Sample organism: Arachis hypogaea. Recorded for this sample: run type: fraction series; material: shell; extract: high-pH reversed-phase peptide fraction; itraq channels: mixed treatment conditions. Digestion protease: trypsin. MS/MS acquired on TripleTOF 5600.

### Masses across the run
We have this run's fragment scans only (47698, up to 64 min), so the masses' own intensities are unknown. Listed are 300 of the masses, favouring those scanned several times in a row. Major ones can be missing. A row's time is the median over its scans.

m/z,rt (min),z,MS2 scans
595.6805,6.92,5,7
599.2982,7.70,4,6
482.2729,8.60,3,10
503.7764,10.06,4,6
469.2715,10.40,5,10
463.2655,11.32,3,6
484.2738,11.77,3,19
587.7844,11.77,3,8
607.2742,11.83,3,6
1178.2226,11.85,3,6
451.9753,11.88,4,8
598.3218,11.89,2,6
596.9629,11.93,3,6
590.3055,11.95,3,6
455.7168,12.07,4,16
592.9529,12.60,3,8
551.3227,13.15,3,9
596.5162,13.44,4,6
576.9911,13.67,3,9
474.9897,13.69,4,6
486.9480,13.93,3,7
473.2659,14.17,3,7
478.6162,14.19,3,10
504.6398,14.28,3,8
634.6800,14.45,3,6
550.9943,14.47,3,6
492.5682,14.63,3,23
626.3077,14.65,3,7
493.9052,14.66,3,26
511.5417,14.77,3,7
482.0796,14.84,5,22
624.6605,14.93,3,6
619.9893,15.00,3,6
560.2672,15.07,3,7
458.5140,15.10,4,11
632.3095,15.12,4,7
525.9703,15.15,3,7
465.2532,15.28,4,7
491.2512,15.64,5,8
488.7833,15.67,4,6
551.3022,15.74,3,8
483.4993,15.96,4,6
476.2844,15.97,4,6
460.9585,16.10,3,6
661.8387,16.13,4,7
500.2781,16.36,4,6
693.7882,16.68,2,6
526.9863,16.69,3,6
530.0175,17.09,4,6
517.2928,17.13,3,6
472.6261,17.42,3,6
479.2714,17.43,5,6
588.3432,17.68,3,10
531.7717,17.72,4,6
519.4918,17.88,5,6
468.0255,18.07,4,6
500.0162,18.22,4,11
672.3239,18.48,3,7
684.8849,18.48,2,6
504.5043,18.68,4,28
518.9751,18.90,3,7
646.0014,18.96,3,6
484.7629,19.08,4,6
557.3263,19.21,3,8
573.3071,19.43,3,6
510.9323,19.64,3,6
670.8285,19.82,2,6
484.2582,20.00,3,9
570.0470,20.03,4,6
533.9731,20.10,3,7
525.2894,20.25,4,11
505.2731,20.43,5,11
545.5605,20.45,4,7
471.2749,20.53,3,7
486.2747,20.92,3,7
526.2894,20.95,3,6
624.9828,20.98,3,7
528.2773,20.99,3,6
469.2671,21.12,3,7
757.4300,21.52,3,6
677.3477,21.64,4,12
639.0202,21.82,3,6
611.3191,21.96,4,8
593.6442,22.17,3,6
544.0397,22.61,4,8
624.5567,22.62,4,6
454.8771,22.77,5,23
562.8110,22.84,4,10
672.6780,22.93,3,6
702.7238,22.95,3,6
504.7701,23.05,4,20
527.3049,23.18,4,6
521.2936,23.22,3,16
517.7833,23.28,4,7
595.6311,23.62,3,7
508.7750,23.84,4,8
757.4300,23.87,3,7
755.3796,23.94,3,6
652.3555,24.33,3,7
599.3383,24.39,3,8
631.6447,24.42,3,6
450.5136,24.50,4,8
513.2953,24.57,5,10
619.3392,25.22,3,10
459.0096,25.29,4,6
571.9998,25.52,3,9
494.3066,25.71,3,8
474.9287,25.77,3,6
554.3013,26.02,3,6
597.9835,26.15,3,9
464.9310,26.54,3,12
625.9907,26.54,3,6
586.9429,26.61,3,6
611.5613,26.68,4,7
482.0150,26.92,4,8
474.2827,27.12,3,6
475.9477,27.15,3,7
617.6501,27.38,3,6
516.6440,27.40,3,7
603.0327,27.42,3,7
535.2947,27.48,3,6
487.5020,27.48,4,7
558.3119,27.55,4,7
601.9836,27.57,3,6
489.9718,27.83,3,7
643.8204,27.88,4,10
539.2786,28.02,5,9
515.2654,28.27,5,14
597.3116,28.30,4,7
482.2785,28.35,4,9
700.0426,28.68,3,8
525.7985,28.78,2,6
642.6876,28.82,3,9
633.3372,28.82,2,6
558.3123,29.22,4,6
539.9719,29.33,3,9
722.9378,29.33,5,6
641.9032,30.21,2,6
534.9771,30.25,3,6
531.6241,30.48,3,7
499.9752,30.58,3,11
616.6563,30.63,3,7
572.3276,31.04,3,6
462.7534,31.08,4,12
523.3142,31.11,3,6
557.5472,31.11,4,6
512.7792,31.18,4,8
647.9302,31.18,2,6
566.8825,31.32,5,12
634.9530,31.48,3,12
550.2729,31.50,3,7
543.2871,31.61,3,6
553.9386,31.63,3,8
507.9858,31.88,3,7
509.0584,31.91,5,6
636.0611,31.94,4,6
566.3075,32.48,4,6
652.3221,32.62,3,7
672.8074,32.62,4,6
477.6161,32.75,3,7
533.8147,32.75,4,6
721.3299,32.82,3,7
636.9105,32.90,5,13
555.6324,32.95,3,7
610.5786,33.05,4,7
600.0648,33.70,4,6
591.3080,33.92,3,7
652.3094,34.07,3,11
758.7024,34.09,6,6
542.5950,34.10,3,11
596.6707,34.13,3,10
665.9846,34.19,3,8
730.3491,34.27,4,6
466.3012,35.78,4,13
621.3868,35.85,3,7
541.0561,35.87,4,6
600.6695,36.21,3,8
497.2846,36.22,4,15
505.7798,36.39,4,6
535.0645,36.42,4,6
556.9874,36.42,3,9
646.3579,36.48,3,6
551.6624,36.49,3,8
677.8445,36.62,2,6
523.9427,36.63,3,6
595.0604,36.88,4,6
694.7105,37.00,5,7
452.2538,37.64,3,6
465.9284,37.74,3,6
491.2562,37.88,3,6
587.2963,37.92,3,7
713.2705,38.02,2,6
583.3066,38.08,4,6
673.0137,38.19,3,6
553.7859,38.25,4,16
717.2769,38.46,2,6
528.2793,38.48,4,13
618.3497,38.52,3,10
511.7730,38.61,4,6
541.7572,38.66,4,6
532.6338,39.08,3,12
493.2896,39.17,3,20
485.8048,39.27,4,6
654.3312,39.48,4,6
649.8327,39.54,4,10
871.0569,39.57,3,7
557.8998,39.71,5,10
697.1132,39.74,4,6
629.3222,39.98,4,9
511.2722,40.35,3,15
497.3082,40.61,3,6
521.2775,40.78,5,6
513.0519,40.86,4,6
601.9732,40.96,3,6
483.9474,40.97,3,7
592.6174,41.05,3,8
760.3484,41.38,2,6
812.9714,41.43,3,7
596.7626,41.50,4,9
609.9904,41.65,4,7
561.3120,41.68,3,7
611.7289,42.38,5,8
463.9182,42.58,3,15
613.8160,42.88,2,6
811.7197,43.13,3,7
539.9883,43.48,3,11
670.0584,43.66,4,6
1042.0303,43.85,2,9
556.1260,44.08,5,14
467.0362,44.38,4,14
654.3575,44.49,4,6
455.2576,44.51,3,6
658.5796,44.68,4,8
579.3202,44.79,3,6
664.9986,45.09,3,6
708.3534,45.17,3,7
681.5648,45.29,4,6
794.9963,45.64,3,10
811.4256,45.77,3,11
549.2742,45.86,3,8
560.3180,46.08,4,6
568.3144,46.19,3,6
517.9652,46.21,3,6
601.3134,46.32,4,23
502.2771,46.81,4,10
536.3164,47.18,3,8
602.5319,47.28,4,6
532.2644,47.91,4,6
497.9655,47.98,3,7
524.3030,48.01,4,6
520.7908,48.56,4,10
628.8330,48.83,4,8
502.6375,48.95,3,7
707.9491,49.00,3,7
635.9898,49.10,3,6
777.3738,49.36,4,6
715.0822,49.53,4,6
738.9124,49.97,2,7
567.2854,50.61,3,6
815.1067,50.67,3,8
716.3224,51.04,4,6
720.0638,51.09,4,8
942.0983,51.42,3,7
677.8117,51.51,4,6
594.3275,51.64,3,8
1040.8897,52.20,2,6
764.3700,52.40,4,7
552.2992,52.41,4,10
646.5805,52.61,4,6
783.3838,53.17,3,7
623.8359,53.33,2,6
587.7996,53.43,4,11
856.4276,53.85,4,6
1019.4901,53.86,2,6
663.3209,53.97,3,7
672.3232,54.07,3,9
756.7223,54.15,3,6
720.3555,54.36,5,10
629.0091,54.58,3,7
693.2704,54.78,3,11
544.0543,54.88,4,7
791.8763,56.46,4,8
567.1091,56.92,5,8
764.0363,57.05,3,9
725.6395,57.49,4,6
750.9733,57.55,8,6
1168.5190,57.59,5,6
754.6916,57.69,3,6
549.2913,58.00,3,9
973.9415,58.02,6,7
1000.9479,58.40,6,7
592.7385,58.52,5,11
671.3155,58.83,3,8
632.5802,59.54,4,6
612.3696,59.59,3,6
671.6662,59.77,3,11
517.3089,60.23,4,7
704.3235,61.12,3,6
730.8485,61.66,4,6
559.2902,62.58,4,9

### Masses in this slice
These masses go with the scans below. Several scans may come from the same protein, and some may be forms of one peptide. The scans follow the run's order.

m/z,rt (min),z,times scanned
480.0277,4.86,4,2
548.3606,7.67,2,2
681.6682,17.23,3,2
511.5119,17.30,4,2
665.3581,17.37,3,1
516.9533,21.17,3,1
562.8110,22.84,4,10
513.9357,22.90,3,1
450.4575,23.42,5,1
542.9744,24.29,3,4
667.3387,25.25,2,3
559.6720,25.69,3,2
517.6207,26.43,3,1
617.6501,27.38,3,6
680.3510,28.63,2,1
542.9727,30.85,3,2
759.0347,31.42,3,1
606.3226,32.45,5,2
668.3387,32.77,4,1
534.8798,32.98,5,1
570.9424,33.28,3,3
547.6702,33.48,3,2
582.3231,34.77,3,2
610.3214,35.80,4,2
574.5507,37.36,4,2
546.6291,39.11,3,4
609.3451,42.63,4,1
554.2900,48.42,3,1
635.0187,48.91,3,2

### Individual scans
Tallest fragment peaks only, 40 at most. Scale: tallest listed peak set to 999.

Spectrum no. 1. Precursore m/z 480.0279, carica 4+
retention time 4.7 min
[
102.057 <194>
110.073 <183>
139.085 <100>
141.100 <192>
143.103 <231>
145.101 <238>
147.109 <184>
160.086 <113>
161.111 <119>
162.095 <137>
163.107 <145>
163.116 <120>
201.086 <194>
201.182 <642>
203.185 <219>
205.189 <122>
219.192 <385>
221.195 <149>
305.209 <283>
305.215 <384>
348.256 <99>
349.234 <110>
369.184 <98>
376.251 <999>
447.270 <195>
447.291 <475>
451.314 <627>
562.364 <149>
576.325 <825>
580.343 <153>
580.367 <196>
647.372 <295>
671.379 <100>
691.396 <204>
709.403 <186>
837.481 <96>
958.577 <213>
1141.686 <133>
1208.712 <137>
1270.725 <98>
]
Call: (itraq8)-AAEAEK(itraq8)EEK(itraq8)
Match confidence: 0.99
Competing matches: none in contention
From: 60S ribosomal protein L13 (Ahy_A10g049496, A0A445B795)
Explained peaks: 102.057 (Imm-E), 201.086 (int. AE), 305.215 (cleaved tag), 348.256 (a1+), 376.251 (b1+), 447.291 (b2+), 451.314 (y1+), 562.364 (y2-H2O+), 576.325 (b3+), 580.367 (y2+), 647.372 (b4+), 671.379 (y6++), 691.396 (y3-H2O+), 709.403 (y3+), 1141.686 (y4+), 1208.712 (b6+), 1270.725 (y5+)

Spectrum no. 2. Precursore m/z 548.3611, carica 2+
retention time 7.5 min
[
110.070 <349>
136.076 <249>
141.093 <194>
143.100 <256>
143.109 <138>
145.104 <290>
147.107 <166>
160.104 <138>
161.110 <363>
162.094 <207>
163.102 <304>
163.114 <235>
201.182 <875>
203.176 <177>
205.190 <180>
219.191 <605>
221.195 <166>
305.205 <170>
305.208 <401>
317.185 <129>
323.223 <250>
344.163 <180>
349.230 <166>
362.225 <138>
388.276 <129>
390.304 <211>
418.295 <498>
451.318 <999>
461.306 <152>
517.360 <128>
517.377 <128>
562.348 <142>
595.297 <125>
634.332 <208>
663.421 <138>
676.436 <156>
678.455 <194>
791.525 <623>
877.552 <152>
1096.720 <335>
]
Call: (itraq8)-LVLPPPR
Match confidence: 0.90
Competing matches: none in contention
From: Lipoxygenase (Ahy_B03g068257, A0A445A989)
Explained peaks: 305.208 (cleaved tag), 390.304 (a1+), 418.295 (b1+), 517.360 (b2+), 562.348 (y5-NH3+), 678.455 (y6+)

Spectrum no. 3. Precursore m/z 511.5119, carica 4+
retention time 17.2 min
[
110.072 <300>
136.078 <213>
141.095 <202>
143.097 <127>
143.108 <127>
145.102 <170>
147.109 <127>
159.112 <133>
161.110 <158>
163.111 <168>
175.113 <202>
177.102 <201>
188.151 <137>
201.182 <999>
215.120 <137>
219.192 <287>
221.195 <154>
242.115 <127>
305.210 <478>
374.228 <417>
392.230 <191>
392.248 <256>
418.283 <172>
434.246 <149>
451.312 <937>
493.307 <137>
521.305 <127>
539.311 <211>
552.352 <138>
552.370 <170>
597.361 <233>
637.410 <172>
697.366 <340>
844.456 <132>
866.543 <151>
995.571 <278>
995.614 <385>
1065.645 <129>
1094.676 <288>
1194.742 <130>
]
Call: (itraq8)-SFTGFGTTGDDTTK(itraq8)
Match confidence: 0.90
Competing matches: none in contention
From: chitinase (Ahy_A01g003889, A0A445EU47)
Explained peaks: 305.210 (cleaved tag), 392.248 (b1+), 451.312 (y1+), 521.305 (b2-H2O+), 539.311 (b2+), 552.370 (y2+), 697.366 (b4+), 844.456 (b5+)

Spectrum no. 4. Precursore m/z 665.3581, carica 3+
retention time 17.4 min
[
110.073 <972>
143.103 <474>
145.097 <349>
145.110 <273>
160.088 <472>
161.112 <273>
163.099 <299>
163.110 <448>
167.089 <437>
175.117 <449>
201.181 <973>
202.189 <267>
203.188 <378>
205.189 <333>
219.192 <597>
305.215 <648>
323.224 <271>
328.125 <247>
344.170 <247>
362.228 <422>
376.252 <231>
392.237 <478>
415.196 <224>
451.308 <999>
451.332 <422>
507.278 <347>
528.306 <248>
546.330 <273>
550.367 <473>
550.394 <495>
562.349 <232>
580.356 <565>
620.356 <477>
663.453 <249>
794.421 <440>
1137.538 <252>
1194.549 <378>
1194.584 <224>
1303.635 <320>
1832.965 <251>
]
Call: (itraq8)-GPSFTVEDGHLVK(itraq8)
Match confidence: 0.99
Competing matches: none in contention
From: Amine oxidase (Ahy_A08g040399, A0A445BZ60)
Explained peaks: 110.073 (Imm-H), 362.228 (b1+), 392.237 (y4-NH3++), 451.308 (y1+), 528.306 (b3-H2O+), 546.330 (b3+), 550.394 (y2+), 663.453 (y3+), 794.421 (b5+), 1137.538 (b8+), 1194.584 (b9+)

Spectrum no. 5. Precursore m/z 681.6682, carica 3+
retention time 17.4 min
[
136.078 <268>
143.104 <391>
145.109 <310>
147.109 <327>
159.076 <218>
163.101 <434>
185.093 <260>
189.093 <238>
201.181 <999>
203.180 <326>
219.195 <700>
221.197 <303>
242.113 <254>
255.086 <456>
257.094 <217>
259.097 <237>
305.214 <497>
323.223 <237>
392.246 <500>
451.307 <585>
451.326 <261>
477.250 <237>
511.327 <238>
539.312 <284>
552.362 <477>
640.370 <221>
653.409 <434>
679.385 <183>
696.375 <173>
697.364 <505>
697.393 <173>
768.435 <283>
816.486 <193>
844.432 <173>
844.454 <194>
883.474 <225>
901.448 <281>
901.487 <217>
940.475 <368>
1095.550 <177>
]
Same neutral mass as scan 3, in a different charge state and at about the same time. The peaks in common include that scan's b1+, b2+, b5+ and y2+.
Call: (itraq8)-SFTGFGTTGDDTTK(itraq8)
Match confidence: 0.99
Competing matches: none in contention
From: chitinase (Ahy_A01g003889, A0A445EU47)
Explained peaks: 305.214 (cleaved tag), 392.246 (b1+), 451.326 (y1+), 511.327 (a2+), 539.312 (b2+), 552.362 (y2+), 640.370 (b3+), 653.409 (y3+), 679.385 (b4-H2O+), 697.393 (b4+), 768.435 (y4+), 844.454 (b5+), 883.474 (y5+), 901.487 (b6+), 940.475 (y6+)

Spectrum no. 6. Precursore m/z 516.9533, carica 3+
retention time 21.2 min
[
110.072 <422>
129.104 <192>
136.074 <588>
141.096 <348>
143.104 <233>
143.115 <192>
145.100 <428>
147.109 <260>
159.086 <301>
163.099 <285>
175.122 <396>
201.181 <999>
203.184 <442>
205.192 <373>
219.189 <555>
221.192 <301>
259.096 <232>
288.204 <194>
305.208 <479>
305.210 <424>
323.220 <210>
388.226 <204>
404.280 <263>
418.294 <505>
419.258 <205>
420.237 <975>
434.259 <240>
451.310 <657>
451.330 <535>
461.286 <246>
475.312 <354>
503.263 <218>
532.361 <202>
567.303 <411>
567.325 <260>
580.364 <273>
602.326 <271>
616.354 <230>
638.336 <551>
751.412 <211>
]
Call: (itraq8)-DFALSMEK(itraq8)
Match confidence: 0.99
Competing matches: none in contention
From: Peroxidase (Ahy_A03g015616, A0A445E0U7)
Explained peaks: 305.210 (cleaved tag), 420.237 (b1+), 451.310 (y1+), 567.303 (b2+), 580.364 (y2+), 638.336 (b3+), 751.412 (b4+)

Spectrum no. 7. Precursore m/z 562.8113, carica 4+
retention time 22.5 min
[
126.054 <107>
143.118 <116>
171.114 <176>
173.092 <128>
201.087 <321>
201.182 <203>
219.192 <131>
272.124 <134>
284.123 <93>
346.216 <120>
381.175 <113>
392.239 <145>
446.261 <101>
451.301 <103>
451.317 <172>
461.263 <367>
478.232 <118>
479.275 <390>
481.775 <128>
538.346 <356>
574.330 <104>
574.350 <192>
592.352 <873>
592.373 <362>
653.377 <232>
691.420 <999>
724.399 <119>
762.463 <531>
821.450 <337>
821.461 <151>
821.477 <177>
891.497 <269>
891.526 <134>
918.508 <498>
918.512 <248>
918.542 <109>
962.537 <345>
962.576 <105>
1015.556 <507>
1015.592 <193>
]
Call: (itraq8)-SSLVAEAVATPPPADSK(itraq8)
Match confidence: 0.99
Competing matches: none in contention
From: Translation elongation factor EF1B beta/delta subunit guanine nucleotide exchange domain-containing protein (Ahy_B09g095099, A0A444XCY9)
Explained peaks: 143.118 (int. VA-CO), 171.114 (int. VA), 173.092 (int. AT), 201.087 (int. AE), 272.124 (int. AEA), 284.123 (int. PAD), 381.175 (int. PPAD), 392.239 (b1+), 451.317 (y1+), 461.263 (b2-H2O+), 478.232 (int. PPPAD), 479.275 (b2+), 538.346 (y2+), 574.350 (b3-H2O+), 592.352 (b3+), 653.377 (y3+), 691.420 (b4+), 724.399 (y4+), 762.463 (b5+), 821.461 (y5+), 891.497 (b6+), 918.512 (y6+), 962.537 (b7+), 1015.556 (y7+)

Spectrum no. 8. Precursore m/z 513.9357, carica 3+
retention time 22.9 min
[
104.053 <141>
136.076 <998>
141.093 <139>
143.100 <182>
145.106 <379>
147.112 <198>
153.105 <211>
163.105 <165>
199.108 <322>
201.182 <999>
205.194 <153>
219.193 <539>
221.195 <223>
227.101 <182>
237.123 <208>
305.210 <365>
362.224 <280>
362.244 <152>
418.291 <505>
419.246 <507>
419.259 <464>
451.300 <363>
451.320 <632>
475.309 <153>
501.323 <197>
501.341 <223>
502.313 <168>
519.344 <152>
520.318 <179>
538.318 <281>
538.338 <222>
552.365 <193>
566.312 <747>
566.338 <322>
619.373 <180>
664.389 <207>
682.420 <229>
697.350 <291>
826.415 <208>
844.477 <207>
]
Call: (itraq8)-GGFMEFDK(itraq8) as its M+1 isotope
Match confidence: 0.99
Competing matches: none in contention
From: Large ribosomal subunit protein uL1c (Ahy_B03g067465, A0A445A701)
Explained peaks: 104.053 (Imm-M), 305.210 (cleaved tag), 362.224 (b1+), 419.259 (b2+), 451.320 (y1+), 538.338 (a3+), 566.312 (b3+), 566.338 (y2+), 697.350 (b4+), 826.415 (b5+)

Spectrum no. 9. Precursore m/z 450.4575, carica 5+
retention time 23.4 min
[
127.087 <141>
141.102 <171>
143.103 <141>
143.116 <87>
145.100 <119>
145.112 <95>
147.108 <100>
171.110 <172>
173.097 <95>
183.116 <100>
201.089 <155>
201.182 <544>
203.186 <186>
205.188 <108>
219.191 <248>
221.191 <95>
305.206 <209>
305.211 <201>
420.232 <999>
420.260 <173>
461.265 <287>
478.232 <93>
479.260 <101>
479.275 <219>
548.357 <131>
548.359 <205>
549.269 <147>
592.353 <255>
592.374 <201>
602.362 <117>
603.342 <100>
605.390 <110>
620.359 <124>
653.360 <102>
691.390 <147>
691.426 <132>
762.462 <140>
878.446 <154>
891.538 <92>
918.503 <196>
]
The same neutral mass as scan 7, at another charge. Recurring here: scan 7's b2+, b3+, b4+, b5+ and y6+.
Call: (itraq8)-SSLVAEAVATPPPADSK(itraq8)
Match confidence: 0.90
Competing matches: none in contention
From: Translation elongation factor EF1B beta/delta subunit guanine nucleotide exchange domain-containing protein (Ahy_B09g095099, A0A444XCY9)
Explained peaks: 305.211 (cleaved tag), 461.265 (b2-H2O+), 479.275 (b2+), 592.353 (b3+), 653.360 (y3+), 691.426 (b4+), 762.462 (b5+), 891.538 (b6+), 918.503 (y6+)

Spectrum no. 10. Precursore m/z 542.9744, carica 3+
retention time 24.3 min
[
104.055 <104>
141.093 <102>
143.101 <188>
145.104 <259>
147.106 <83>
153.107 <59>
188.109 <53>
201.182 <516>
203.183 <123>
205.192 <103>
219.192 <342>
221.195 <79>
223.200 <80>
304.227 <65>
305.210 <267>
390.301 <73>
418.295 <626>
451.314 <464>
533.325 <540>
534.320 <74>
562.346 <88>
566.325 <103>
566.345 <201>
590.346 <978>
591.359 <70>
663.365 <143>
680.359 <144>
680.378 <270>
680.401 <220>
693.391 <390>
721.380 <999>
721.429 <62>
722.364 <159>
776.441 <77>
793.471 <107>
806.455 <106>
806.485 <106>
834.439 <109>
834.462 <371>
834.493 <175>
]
Call: (itraq8)-LN(deam)GMLLNDK(itraq8)
Match confidence: 0.65
Competing matches: (itraq8)-LN(deam)GMLINDK(itraq8) (0.30)
Mass alone cannot separate the I and L versions.
From: Polyadenylate-binding protein (Ahy_B10g103251, A0A444X3D0)
Explained peaks (best match): 104.055 (Imm-M), 305.210 (cleaved tag), 390.301 (a1+), 418.295 (b1+), 451.314 (y1+), 533.325 (b2+), 534.320 (b2+ 13C), 562.346 (a3+), 566.345 (y2+), 590.346 (b3+), 591.359 (b3+ 13C), 663.365 (y3-NH3+), 680.378 (y3+), 693.391 (a4+), 721.380 (b4+), 776.441 (y4-NH3+), 793.471 (y4+), 834.462 (b5+)

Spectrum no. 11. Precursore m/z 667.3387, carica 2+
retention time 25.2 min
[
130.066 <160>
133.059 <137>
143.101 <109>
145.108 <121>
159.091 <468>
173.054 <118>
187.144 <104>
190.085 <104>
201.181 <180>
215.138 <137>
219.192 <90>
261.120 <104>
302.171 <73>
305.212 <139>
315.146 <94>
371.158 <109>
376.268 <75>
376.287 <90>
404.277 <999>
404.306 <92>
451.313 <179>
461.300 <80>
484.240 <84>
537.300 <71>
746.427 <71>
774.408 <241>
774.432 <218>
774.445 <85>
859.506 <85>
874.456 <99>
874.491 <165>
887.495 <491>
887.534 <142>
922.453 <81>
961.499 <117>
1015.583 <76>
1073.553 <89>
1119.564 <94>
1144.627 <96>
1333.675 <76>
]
Call: (itraq8)-VPSGEIWAGN
Match confidence: 0.99
Competing matches: none in contention
From: Gamma carbonic anhydrase 1 (Ahy_B06g086132, A0A444YWV3)
Explained peaks: 133.059 (y1+), 159.091 (Imm-W), 173.054 (y2-NH3+), 190.085 (y2+), 261.120 (y3+), 305.212 (cleaved tag), 315.146 (int. WAG), 371.158 (int. PSGE), 376.287 (a1+), 404.277 (b1+), 484.240 (int. PSGEI), 746.427 (a5+), 774.432 (b5+), 859.506 (a6+), 887.495 (b6+), 1073.553 (b7+), 1144.627 (b8+)

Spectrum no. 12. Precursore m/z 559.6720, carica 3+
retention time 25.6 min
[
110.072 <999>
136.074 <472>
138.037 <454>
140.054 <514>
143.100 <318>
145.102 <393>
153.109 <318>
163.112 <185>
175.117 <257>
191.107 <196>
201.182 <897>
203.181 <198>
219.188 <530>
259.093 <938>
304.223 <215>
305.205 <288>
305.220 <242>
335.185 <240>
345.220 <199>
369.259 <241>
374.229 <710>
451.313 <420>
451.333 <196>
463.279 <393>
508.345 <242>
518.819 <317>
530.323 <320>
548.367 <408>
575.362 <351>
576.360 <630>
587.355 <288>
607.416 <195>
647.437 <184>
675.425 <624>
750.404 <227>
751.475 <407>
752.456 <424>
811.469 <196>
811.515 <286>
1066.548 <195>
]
Call: (itraq8)-TGIVHLPFGK(itraq8)
Match confidence: 0.99
Competing matches: none in contention
From: Large ribosomal subunit protein uL1c (Ahy_B03g067465, A0A445A701)
Explained peaks: 110.072 (Imm-H), 305.205 (cleaved tag), 451.313 (y1+), 463.279 (b2+), 508.345 (y2+), 548.367 (a3+), 576.360 (b3+), 647.437 (a4+), 675.425 (b4+), 752.456 (y4+)

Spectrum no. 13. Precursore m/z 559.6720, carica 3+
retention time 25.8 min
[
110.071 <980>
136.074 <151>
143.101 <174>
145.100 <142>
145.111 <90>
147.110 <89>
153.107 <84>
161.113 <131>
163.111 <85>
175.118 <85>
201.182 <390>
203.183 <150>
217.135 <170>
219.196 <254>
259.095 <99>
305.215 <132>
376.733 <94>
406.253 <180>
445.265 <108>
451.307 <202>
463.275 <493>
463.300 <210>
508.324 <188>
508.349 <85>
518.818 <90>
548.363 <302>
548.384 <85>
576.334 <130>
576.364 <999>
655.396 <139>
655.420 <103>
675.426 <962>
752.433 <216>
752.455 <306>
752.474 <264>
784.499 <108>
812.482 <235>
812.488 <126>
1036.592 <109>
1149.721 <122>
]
Same precursor as scan 12 and at about the same time. Recurring here: that scan's b2+, b3+, b4+, y1+, y2+ and y4+.
Call: (itraq8)-TGIVHLPFGK(itraq8)
Match confidence: 0.99
Competing matches: none in contention
From: Large ribosomal subunit protein uL1c (Ahy_B03g067465, A0A445A701)
Explained peaks: 110.071 (Imm-H), 305.215 (cleaved tag), 376.733 (y4++), 406.253 (b1+), 445.265 (b2-H2O+), 451.307 (y1+), 463.275 (b2+), 463.300 (b6++), 508.349 (y2+), 548.363 (a3+), 576.334 (b8-H2O++), 576.364 (b3+), 655.396 (y3+), 675.426 (b4+), 752.455 (y4+), 784.499 (a5+), 812.488 (b5+)

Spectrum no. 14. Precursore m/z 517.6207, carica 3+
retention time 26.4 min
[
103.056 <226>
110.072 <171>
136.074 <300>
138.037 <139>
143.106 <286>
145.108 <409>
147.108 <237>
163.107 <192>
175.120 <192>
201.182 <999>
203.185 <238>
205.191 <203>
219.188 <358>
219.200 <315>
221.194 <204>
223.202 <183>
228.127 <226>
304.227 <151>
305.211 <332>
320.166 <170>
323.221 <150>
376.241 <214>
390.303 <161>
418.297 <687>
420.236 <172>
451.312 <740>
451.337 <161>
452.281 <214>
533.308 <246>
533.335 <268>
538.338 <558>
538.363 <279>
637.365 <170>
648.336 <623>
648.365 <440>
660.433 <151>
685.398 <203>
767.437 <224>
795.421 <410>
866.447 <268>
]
Call: (itraq8)-LN(deam)DFAFSK(itraq8)
Match confidence: 0.99
Competing matches: none in contention
From: Glycine cleavage system P protein (Ahy_B06g085827, A0A444YVR3)
Explained peaks: 305.211 (cleaved tag), 390.303 (a1+), 418.297 (b1+), 451.312 (y1+), 452.281 (y5++), 533.335 (b2+), 538.338 (y2+), 648.365 (b3+), 685.398 (y3+), 795.421 (b4+), 866.447 (b5+)

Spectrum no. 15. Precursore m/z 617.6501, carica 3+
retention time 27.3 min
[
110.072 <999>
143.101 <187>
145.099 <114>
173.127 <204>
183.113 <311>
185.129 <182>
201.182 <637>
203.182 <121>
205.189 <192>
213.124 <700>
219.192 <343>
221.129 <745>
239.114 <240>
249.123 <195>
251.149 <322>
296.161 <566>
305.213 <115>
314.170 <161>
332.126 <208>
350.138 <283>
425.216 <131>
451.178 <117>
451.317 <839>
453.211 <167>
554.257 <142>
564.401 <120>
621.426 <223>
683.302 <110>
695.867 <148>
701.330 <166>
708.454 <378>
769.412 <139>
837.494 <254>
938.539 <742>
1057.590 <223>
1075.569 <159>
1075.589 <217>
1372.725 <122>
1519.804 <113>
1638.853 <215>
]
Call: (ac)-AVTFSDLHTESGLK(itraq8)
Match confidence: 0.99
Competing matches: none in contention
From: Translation elongation factor EF1B beta/delta subunit guanine nucleotide exchange domain-containing protein (Ahy_B03g068326, A0A445A9D0)
Explained peaks: 110.072 (Imm-H), 185.129 (a2+), 213.124 (b2+), 221.129 (int. TF-CO), 239.114 (int. HT), 249.123 (int. TF), 251.149 (int. LH), 296.161 (b3-H2O+), 305.213 (cleaved tag), 314.170 (b3+), 332.126 (int. FSD-H2O), 350.138 (int. FSD), 451.178 (int. TFSD), 451.317 (y1+), 453.211 (int. SDLH), 564.401 (y2+), 621.426 (y3+), 695.867 (y10++), 708.454 (y4+), 769.412 (y11++), 837.494 (y5+), 938.539 (y6+), 1057.590 (y7-H2O+), 1075.589 (y7+), 1372.725 (y10-H2O+), 1519.804 (y11-H2O+), 1638.853 (y12+)

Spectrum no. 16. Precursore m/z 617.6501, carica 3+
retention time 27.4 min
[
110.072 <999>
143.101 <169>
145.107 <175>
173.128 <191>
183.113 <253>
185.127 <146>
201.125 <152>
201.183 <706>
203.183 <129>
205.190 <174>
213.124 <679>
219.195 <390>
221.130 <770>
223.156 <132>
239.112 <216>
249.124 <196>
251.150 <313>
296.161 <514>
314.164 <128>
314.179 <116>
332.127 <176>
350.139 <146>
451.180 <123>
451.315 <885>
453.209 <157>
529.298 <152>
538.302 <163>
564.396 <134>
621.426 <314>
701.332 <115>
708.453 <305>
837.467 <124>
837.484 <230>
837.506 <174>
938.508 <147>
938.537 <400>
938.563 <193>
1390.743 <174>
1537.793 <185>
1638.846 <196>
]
The same precursor as scan 15 and at about the same time. Shared peaks include scan 15's b3+, y1+, y2+, y3+, y4+, y5+, y6+ and y12+.
Call: (ac)-AVTFSDLHTESGLK(itraq8)
Match confidence: 0.99
Competing matches: none in contention
From: Translation elongation factor EF1B beta/delta subunit guanine nucleotide exchange domain-containing protein (Ahy_B03g068326, A0A445A9D0)
Explained peaks: 110.072 (Imm-H), 173.128 (int. VT-CO), 183.113 (int. VT-H2O), 185.127 (a2+), 201.125 (int. VT), 213.124 (b2+), 221.130 (int. TF-CO), 223.156 (int. LH-CO), 239.112 (int. HT), 249.124 (int. TF), 251.150 (int. LH), 296.161 (b3-H2O+), 314.164 (b3+), 451.180 (int. TFSD), 451.315 (y1+), 453.209 (int. SDLH), 529.298 (y7-H2O++), 538.302 (y7++), 564.396 (y2+), 621.426 (y3+), 708.453 (y4+), 837.506 (y5+), 938.537 (y6+), 1390.743 (y10+), 1537.793 (y11+), 1638.846 (y12+)

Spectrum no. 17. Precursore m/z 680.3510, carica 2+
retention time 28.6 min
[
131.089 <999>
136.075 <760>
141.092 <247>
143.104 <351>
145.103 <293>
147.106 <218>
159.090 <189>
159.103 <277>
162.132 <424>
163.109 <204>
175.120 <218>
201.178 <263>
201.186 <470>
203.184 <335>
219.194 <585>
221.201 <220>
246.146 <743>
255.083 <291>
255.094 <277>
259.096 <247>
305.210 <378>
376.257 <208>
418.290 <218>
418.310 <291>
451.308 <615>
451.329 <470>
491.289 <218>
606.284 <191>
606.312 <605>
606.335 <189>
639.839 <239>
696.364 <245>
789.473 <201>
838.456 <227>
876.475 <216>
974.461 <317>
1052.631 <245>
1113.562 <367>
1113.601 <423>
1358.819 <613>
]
Call: unknown

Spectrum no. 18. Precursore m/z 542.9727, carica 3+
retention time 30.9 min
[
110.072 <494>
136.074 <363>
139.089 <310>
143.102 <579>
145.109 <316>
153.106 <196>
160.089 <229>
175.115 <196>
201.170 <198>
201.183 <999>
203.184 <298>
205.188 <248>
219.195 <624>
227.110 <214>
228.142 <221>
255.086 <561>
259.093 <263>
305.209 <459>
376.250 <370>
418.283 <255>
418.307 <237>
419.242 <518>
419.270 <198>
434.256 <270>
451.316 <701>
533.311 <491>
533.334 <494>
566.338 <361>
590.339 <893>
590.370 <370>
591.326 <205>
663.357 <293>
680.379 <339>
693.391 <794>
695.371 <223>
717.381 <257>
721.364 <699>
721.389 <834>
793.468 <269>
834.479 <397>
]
Call: (itraq8)-LN(deam)GMLLNDK(itraq8)
Match confidence: 0.65
Competing matches: (itraq8)-LN(deam)GMLINDK(itraq8) (0.30)
Mass alone cannot separate the I and L versions.
From: Polyadenylate-binding protein (Ahy_B10g103251, A0A444X3D0)
Explained peaks (best match): 305.209 (cleaved tag), 418.307 (b1+), 451.316 (y1+), 533.334 (b2+), 566.338 (y2+), 590.339 (b3+), 663.357 (y3-NH3+), 680.379 (y3+), 693.391 (a4+), 721.389 (b4+), 793.468 (y4+), 834.479 (b5+)

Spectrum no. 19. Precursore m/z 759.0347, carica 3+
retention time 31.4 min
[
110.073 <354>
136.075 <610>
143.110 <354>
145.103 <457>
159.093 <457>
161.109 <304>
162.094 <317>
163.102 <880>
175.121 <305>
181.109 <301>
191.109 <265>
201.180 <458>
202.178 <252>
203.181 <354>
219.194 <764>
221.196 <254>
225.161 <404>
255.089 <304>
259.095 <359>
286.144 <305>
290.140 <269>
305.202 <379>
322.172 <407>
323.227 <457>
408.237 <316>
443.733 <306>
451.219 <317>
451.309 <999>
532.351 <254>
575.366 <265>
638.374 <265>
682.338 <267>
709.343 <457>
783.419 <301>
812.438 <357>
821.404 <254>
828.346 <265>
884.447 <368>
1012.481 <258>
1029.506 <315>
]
Call: unknown

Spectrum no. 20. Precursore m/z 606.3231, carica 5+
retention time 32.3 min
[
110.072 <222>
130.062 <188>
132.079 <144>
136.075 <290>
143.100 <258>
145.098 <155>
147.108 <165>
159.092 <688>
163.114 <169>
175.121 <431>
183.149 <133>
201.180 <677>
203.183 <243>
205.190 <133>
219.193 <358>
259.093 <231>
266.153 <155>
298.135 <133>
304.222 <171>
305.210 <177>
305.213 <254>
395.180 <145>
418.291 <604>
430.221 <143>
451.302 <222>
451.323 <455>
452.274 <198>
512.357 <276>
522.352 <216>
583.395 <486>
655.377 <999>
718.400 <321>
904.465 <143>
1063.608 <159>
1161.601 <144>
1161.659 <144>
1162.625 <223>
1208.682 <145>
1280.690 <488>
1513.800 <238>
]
Call: (itraq8)-LQDGWLEN(deam)GDK(itraq8)VPPAEFAK(itraq8)
Match confidence: 0.70
Competing matches: (itraq8)-LQDGWLENGDK(itraq8)VPPAEFAK(itraq8) as its M+1 isotope (0.15)
The 1 Da shift has two readings: isotope or deamidation.
From: Peptidyl-prolyl cis-trans isomerase (Ahy_B03g068852, A0A0A6ZDY1)
Explained peaks (best match): 159.092 (Imm-W), 266.153 (int. PPA), 298.135 (int. PAE), 305.210 (cleaved tag), 418.291 (b1+), 451.323 (y1+), 522.352 (y2+), 718.400 (b4+), 904.465 (b5+), 1063.608 (y7+), 1280.690 (b18-NH3++)

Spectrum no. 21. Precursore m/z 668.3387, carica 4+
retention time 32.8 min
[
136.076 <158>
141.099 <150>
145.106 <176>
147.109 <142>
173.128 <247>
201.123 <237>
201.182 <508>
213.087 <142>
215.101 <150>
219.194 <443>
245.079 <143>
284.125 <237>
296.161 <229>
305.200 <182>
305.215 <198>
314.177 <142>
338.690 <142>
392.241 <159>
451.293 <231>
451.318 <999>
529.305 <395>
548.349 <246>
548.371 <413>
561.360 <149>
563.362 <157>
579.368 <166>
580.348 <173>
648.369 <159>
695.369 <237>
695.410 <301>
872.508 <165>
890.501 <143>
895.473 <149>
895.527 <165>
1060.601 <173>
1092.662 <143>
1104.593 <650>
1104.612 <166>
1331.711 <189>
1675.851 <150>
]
Call: (itraq8)-SHFLTVDLNTDEVSIDEK(itraq8)
Match confidence: 0.99
Competing matches: none in contention
From: Amine oxidase (Ahy_A08g040399, A0A445BZ60)
Explained peaks: 305.215 (cleaved tag), 338.690 (b3++), 392.241 (b1+), 451.318 (y1+), 529.305 (b2+), 580.348 (y2+), 648.369 (a3+), 695.369 (y3+), 872.508 (b5-H2O+), 890.501 (b5+), 895.527 (y5+), 1104.593 (b7+), 1331.711 (b9+)

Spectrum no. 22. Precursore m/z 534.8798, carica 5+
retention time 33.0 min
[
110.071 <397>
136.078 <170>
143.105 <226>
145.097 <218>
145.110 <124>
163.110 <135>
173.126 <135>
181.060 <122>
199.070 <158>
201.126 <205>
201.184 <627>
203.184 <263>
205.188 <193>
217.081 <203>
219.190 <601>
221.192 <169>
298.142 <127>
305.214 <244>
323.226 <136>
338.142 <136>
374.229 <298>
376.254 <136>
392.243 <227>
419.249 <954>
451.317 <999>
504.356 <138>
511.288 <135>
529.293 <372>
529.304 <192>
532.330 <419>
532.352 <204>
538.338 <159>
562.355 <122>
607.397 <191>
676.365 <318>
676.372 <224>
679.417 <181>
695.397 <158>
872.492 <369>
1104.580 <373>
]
The same neutral mass as scan 21, at another charge and at about the same time. Shared peaks include that scan's b1+, b2+ and y1+.
Call: (itraq8)-SHFLTVDLNTDEVSIDEK(itraq8)
Match confidence: 0.90
Competing matches: none in contention
From: Amine oxidase (Ahy_A08g040399, A0A445BZ60)
Explained peaks: 110.071 (Imm-H), 305.214 (cleaved tag), 392.243 (b1+), 451.317 (y1+), 511.288 (b2-H2O+), 529.304 (b2+), 562.355 (y2-H2O+), 676.372 (b3+), 695.397 (y3+), 872.492 (b5-H2O+)

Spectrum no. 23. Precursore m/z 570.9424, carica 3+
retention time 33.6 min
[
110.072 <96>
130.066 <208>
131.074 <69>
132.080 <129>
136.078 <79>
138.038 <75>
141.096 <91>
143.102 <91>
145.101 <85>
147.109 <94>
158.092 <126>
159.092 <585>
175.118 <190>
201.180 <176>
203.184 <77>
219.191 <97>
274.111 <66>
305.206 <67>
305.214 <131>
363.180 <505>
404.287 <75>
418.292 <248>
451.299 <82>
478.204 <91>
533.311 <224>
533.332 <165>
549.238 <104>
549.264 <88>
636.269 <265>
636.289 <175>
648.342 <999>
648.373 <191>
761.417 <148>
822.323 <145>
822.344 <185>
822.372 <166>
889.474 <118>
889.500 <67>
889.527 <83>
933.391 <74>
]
Call: (itraq8)-IDDLQWSADGMR
Match confidence: 0.99
Competing matches: none in contention
From: Uncharacterized protein (Ahy_A09g042154, A0A445BEX1)
Explained peaks: 158.092 (y1-NH3+), 159.092 (Imm-W), 175.118 (y1+), 274.111 (int. WS), 305.206 (cleaved tag), 363.180 (y3+), 418.292 (b1+), 478.204 (y4+), 533.332 (b2+), 549.238 (y5+), 636.269 (y6+), 648.342 (b3+), 761.417 (b4+), 822.344 (y7+), 889.500 (b5+), 933.391 (y8-NH3+)

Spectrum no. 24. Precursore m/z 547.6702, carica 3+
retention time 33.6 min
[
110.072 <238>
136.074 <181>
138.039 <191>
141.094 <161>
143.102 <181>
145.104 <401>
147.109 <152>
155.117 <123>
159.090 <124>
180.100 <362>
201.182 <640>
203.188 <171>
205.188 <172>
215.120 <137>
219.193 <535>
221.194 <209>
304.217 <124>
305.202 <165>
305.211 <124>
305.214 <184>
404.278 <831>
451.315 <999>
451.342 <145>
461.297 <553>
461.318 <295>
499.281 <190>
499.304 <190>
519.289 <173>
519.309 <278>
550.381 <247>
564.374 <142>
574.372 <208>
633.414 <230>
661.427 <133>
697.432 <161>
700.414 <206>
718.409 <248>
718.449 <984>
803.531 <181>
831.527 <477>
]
Call: (itraq8)-VGLSGILM(ox)VK(itraq8)
Match confidence: 0.99
Competing matches: none in contention
From: Amine oxidase (Ahy_A08g040399, A0A445BZ60)
Explained peaks: 305.211 (cleaved tag), 404.278 (b1+), 451.315 (y1+), 461.297 (b2+), 550.381 (y2+), 574.372 (b3+), 633.414 (a4+), 661.427 (b4+), 697.432 (y3+), 700.414 (b5-H2O+), 718.449 (b5+), 803.531 (a6+), 831.527 (b6+)

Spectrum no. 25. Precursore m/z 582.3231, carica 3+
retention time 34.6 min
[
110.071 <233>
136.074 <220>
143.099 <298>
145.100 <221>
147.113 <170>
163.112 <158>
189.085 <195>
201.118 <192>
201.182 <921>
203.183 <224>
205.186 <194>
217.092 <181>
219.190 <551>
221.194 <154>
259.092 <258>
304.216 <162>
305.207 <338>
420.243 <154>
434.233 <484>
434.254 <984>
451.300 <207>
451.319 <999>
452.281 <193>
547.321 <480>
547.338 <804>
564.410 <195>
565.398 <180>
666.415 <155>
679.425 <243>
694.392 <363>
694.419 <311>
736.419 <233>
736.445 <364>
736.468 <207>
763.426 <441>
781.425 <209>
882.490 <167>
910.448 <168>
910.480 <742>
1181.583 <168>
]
Call: (itraq8)-ELFSEVGDLK(itraq8)
Match confidence: 0.99
Competing matches: none in contention
From: RRM domain-containing protein (Ahy_A08g039194, A0A445BVK4)
Explained peaks: 305.207 (cleaved tag), 434.254 (b1+), 451.319 (y1+), 547.338 (b2+), 564.410 (y2+), 666.415 (a3+), 679.425 (y3+), 694.419 (b3+), 736.445 (y4+), 763.426 (b4-H2O+), 781.425 (b4+), 882.490 (a5+), 910.480 (b5+), 1181.583 (b8+)

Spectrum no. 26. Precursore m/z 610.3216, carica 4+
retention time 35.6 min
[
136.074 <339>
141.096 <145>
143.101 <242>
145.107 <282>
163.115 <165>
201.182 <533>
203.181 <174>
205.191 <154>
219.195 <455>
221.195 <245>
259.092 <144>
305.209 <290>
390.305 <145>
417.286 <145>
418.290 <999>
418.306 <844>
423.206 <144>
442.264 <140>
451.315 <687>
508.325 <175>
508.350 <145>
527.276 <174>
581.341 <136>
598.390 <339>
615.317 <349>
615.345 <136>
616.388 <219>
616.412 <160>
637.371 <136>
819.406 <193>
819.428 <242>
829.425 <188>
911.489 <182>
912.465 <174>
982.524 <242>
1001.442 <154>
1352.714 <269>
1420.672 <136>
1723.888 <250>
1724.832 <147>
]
Call: (itraq8)-LYISNLDYGVSNDDIK(itraq8) as its M+1 isotope
Match confidence: 0.45
Competing matches: (itraq8)-LYISN(deam)LDYGVSNDDIK(itraq8) (0.05); (itraq8)-LYISNLDYGVSN(deam)DDIK(itraq8) (0.05)
From: RRM domain-containing protein (Ahy_A08g039194, A0A445BVK4), if the peptide is right
Explained peaks (best match): 136.074 (Imm-Y), 305.209 (cleaved tag), 390.305 (a1+), 418.290 (b1+), 451.315 (y1+), 581.341 (b2+)

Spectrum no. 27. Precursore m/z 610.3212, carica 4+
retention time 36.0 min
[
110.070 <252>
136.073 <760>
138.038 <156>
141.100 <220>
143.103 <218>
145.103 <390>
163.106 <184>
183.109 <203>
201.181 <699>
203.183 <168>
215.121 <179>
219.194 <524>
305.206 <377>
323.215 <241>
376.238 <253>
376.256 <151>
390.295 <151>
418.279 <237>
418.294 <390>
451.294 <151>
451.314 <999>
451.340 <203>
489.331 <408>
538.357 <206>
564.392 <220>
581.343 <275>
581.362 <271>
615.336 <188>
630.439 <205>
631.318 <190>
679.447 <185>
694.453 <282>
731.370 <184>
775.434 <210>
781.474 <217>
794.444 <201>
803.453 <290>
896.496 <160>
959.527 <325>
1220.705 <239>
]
Call: (itraq8)-LYISN(deam)LDYGVSNDDIK(itraq8)
Match confidence: 0.55
Competing matches: (itraq8)-LYISNLDYGVSNDDIK(itraq8) as its M+1 isotope (0.35)
The 1 Da shift has two readings: isotope or deamidation.
From: RRM domain-containing protein (Ahy_A08g039194, A0A445BVK4)
Explained peaks (best match): 136.073 (Imm-Y), 305.206 (cleaved tag), 390.295 (a1+), 418.294 (b1+), 451.314 (y1+), 564.392 (y2+), 581.362 (b2+), 679.447 (y3+), 694.453 (b3+), 781.474 (b4+), 794.444 (y4+), 896.496 (b5+)

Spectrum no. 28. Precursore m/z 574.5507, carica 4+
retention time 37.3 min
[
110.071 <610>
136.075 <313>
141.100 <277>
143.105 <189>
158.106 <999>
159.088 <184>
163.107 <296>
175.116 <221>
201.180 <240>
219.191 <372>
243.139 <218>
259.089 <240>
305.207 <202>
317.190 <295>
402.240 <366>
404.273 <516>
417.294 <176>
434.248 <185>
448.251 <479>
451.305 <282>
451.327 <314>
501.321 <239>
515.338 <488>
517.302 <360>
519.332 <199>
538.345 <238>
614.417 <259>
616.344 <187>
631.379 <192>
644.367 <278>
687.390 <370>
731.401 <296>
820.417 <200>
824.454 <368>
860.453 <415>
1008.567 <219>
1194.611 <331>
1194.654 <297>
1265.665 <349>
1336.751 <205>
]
Call: (itraq8)-VPN(deam)AHAIADAAVESEINLR
Match confidence: 0.98
Competing matches: none in contention
From: Glycine cleavage system P protein (Ahy_B06g085827, A0A444YVR3)
Explained peaks: 110.071 (Imm-H), 175.116 (y1+), 305.207 (cleaved tag), 402.240 (y3+), 404.273 (b1+), 448.251 (b6++), 501.321 (b2+), 515.338 (y4+), 616.344 (b3+), 644.367 (y5+), 687.390 (b4+), 731.401 (y6+), 824.454 (b5+), 860.453 (y7+), 1008.567 (b7+), 1194.654 (b9+), 1265.665 (b10+), 1336.751 (b11+)

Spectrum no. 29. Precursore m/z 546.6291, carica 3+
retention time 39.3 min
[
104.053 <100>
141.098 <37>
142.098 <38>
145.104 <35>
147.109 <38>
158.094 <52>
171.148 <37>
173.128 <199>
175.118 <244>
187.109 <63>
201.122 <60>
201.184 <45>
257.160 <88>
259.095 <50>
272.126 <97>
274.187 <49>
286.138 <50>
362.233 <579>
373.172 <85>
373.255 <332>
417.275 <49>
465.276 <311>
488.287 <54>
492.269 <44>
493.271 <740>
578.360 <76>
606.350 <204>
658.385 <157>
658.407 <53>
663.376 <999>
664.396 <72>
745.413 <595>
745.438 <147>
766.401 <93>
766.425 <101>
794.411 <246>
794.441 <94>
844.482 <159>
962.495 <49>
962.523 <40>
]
Call: (itraq8)-GMIGMVSIGDVVR
Match confidence: 0.99
Competing matches: none in contention
From: CBS domain-containing protein (Ahy_B01g051553, A0A445AM64)
Explained peaks: 104.053 (Imm-M), 158.094 (y1-NH3+), 173.128 (int. SI-CO), 175.118 (y1+), 187.109 (int. VS), 201.122 (int. SI), 257.160 (y2-NH3+), 272.126 (int. GDV), 274.187 (y2+), 286.138 (int. IGD), 362.233 (b1+), 373.172 (int. SIGD), 373.255 (y3+), 465.276 (a2+), 488.287 (y4+), 493.271 (b2+), 578.360 (a3+), 606.350 (b3+), 658.385 (y6+), 663.376 (b4+), 745.413 (y7+), 766.425 (a5+), 794.411 (b5+), 844.482 (y8+), 962.523 (b7-H2O+)

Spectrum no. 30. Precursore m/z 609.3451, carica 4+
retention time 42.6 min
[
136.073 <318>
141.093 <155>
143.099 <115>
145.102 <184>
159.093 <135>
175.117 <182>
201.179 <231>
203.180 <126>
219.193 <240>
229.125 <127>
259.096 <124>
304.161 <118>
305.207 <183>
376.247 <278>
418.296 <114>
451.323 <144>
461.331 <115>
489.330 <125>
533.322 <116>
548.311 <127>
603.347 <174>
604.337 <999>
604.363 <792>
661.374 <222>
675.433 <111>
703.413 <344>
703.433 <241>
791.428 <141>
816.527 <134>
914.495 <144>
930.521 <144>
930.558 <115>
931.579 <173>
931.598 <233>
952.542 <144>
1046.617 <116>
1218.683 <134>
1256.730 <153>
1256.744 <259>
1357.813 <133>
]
Call: (itraq8)-ALDVLNFTPLN(deam)NK(itraq8)PIR
Match confidence: 0.65
Competing matches: (itraq8)-AIDVLNFTPLN(deam)NK(itraq8)PIR (0.30)
Mass alone cannot separate the I and L versions.
From: Polyadenylate-binding protein (Ahy_B10g103251, A0A444X3D0)
Explained peaks (best match): 175.117 (y1+), 305.207 (cleaved tag), 376.247 (b1+), 461.331 (a2+), 489.330 (b2+), 604.363 (b3+), 675.433 (a4+), 703.433 (b4+), 816.527 (b5+), 930.558 (b6+), 931.598 (y5+), 1046.617 (y6+), 1256.744 (y8+), 1357.813 (y9+)

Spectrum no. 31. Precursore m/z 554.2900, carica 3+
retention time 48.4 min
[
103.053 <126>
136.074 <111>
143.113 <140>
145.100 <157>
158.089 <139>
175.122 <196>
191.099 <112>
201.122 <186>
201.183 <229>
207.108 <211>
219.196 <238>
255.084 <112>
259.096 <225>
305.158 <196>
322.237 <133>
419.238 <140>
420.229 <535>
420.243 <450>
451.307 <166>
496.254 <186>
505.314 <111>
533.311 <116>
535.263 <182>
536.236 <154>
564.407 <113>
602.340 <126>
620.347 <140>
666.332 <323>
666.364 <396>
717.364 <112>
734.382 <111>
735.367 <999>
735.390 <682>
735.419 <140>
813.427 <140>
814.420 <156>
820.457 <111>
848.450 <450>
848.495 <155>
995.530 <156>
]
Call: (itraq8)-DLSDLFLGSSFR
Match confidence: 0.99
Competing matches: none in contention
From: Aminoacyl-transfer RNA synthetases class-II family profile domain-containing protein (Ahy_B05g076257, A0A444Z2V8)
Explained peaks: 158.089 (y1-NH3+), 175.122 (y1+), 201.122 (int. LS), 305.158 (y2-NH3+), 420.243 (b1+), 496.254 (y4+), 505.314 (a2+), 533.311 (b2+), 535.263 (y5-H2O+), 536.236 (y5-NH3+), 602.340 (b3-H2O+), 620.347 (b3+), 666.364 (y6+), 717.364 (b4-H2O+), 735.390 (b4+), 813.427 (y7+), 848.450 (b5+), 995.530 (b6+)

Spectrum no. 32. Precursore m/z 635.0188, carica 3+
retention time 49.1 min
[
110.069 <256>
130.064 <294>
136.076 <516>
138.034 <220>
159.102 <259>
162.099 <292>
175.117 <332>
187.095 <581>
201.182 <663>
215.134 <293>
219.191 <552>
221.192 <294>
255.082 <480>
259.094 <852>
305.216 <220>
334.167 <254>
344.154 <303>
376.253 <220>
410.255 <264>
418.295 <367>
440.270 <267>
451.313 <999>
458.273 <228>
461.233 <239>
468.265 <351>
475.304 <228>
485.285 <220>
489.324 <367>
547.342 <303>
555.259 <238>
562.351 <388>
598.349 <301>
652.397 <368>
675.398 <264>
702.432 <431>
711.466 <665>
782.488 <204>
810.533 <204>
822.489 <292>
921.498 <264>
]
Call: (itraq8)-IAIFGDN(deam)GVIIPGGVR
Match confidence: 0.80
Competing matches: (itraq8)-IAIFGDNGVIIPGGVR as its M+1 isotope (0.15)
The 1 Da shift has two readings: isotope or deamidation.
From: Serine hydroxymethyltransferase (Ahy_B10g101420, A0A444WZH2)
Explained peaks (best match): 175.117 (y1+), 305.216 (cleaved tag), 418.295 (b1+), 468.265 (y5-NH3+), 485.285 (y5+), 489.324 (b2+), 598.349 (y6+), 711.466 (y7+), 810.533 (y8+), 921.498 (b6+)

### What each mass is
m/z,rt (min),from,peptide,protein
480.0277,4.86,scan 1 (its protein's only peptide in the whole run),(itraq8)-AAEAEK(itraq8)EEK(itraq8),60S ribosomal protein L13 (A0A445B795) (rests on one peptide)
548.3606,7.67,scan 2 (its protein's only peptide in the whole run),(itraq8)-LVLPPPR,Lipoxygenase (A0A445A989) (rests on one peptide)
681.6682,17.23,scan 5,(itraq8)-SFTGFGTTGDDTTK(itraq8),chitinase (A0A445EU47)
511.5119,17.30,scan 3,(itraq8)-SFTGFGTTGDDTTK(itraq8),chitinase (A0A445EU47)
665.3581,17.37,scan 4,(itraq8)-GPSFTVEDGHLVK(itraq8),Amine oxidase (A0A445BZ60)
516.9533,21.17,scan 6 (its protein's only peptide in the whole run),(itraq8)-DFALSMEK(itraq8),Peroxidase (A0A445E0U7) (rests on one peptide)
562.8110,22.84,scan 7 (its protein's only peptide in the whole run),(itraq8)-SSLVAEAVATPPPADSK(itraq8),Translation elongation factor EF1B beta/delta subunit guanine nucleotide exchange domain-containing protein (A0A444XCY9) (rests on one peptide)
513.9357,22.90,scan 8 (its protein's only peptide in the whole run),(itraq8)-GGFMEFDK(itraq8) as its M+1 isotope,Large ribosomal subunit protein uL1c (A0A445A701) (rests on one peptide)
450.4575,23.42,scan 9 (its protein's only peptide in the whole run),(itraq8)-SSLVAEAVATPPPADSK(itraq8),Translation elongation factor EF1B beta/delta subunit guanine nucleotide exchange domain-containing protein (A0A444XCY9) (rests on one peptide)
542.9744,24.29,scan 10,(itraq8)-LN(deam)GMLLNDK(itraq8) (I or L uncertain),Polyadenylate-binding protein (A0A444X3D0)
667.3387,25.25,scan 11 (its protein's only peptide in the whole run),(itraq8)-VPSGEIWAGN,Gamma carbonic anhydrase 1 (A0A444YWV3) (rests on one peptide)
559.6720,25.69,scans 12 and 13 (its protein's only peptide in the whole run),(itraq8)-TGIVHLPFGK(itraq8),Large ribosomal subunit protein uL1c (A0A445A701) (rests on one peptide)
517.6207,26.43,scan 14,(itraq8)-LN(deam)DFAFSK(itraq8),Glycine cleavage system P protein (A0A444YVR3)
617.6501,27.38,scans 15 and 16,(ac)-AVTFSDLHTESGLK(itraq8),Translation elongation factor EF1B beta/delta subunit guanine nucleotide exchange domain-containing protein (A0A445A9D0)
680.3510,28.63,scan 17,unknown,-
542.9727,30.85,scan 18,(itraq8)-LN(deam)GMLLNDK(itraq8) (I or L uncertain),Polyadenylate-binding protein (A0A444X3D0)
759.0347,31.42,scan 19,unknown,-
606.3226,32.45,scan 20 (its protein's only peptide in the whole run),(itraq8)-LQDGWLEN(deam)GDK(itraq8)VPPAEFAK(itraq8) (uncertain),Peptidyl-prolyl cis-trans isomerase (A0A0A6ZDY1) (rests on one peptide)
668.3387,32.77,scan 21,(itraq8)-SHFLTVDLNTDEVSIDEK(itraq8),Amine oxidase (A0A445BZ60)
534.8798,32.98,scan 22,(itraq8)-SHFLTVDLNTDEVSIDEK(itraq8),Amine oxidase (A0A445BZ60)
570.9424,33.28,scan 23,(itraq8)-IDDLQWSADGMR,Uncharacterized protein (A0A445BEX1)
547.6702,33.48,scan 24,(itraq8)-VGLSGILM(ox)VK(itraq8),Amine oxidase (A0A445BZ60)
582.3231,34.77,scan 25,(itraq8)-ELFSEVGDLK(itraq8),RRM domain-containing protein (A0A445BVK4)
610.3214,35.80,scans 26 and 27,(itraq8)-LYISN(deam)LDYGVSNDDIK(itraq8) (uncertain),RRM domain-containing protein (A0A445BVK4)
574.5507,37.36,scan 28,(itraq8)-VPN(deam)AHAIADAAVESEINLR,Glycine cleavage system P protein (A0A444YVR3)
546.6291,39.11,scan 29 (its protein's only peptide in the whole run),(itraq8)-GMIGMVSIGDVVR,CBS domain-containing protein (A0A445AM64) (rests on one peptide)
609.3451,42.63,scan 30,(itraq8)-ALDVLNFTPLN(deam)NK(itraq8)PIR (I or L uncertain),Polyadenylate-binding protein (A0A444X3D0)
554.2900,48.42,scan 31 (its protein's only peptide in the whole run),(itraq8)-DLSDLFLGSSFR,Aminoacyl-transfer RNA synthetases class-II family profile domain-containing protein (A0A444Z2V8) (rests on one peptide)
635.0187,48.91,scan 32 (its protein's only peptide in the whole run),(itraq8)-IAIFGDN(deam)GVIIPGGVR (uncertain),Serine hydroxymethyltransferase (A0A444WZH2) (rests on one peptide)

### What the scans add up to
- Scans 4, 21, 22 and 24: 3 peptides of Amine oxidase (Ahy_A08g040399, A0A445BZ60). These scans cover residues 151-168, 307-319 and 486-495 of its 737 residues.
- Scans 8, 12 and 13: 2 peptides of Large ribosomal subunit protein uL1c (Ahy_B03g067465, A0A445A701). These scans cover residues 226-233 and 288-297 of its 925 residues.
- Scans 10, 18 and 30: 2 peptides of Polyadenylate-binding protein (Ahy_B10g103251, A0A444X3D0). These scans cover residues 88-103 and 179-187 of its 652 residues.
- Scans 14 and 28: 2 peptides of Glycine cleavage system P protein (Ahy_B06g085827, A0A444YVR3). These scans cover residues 120-127 and 465-483 of its 1041 residues.
- Scans 25 and 27: 2 peptides of RRM domain-containing protein (Ahy_A08g039194, A0A445BVK4). These scans cover residues 91-116 of its 248 residues. Scan 26 may belong here too.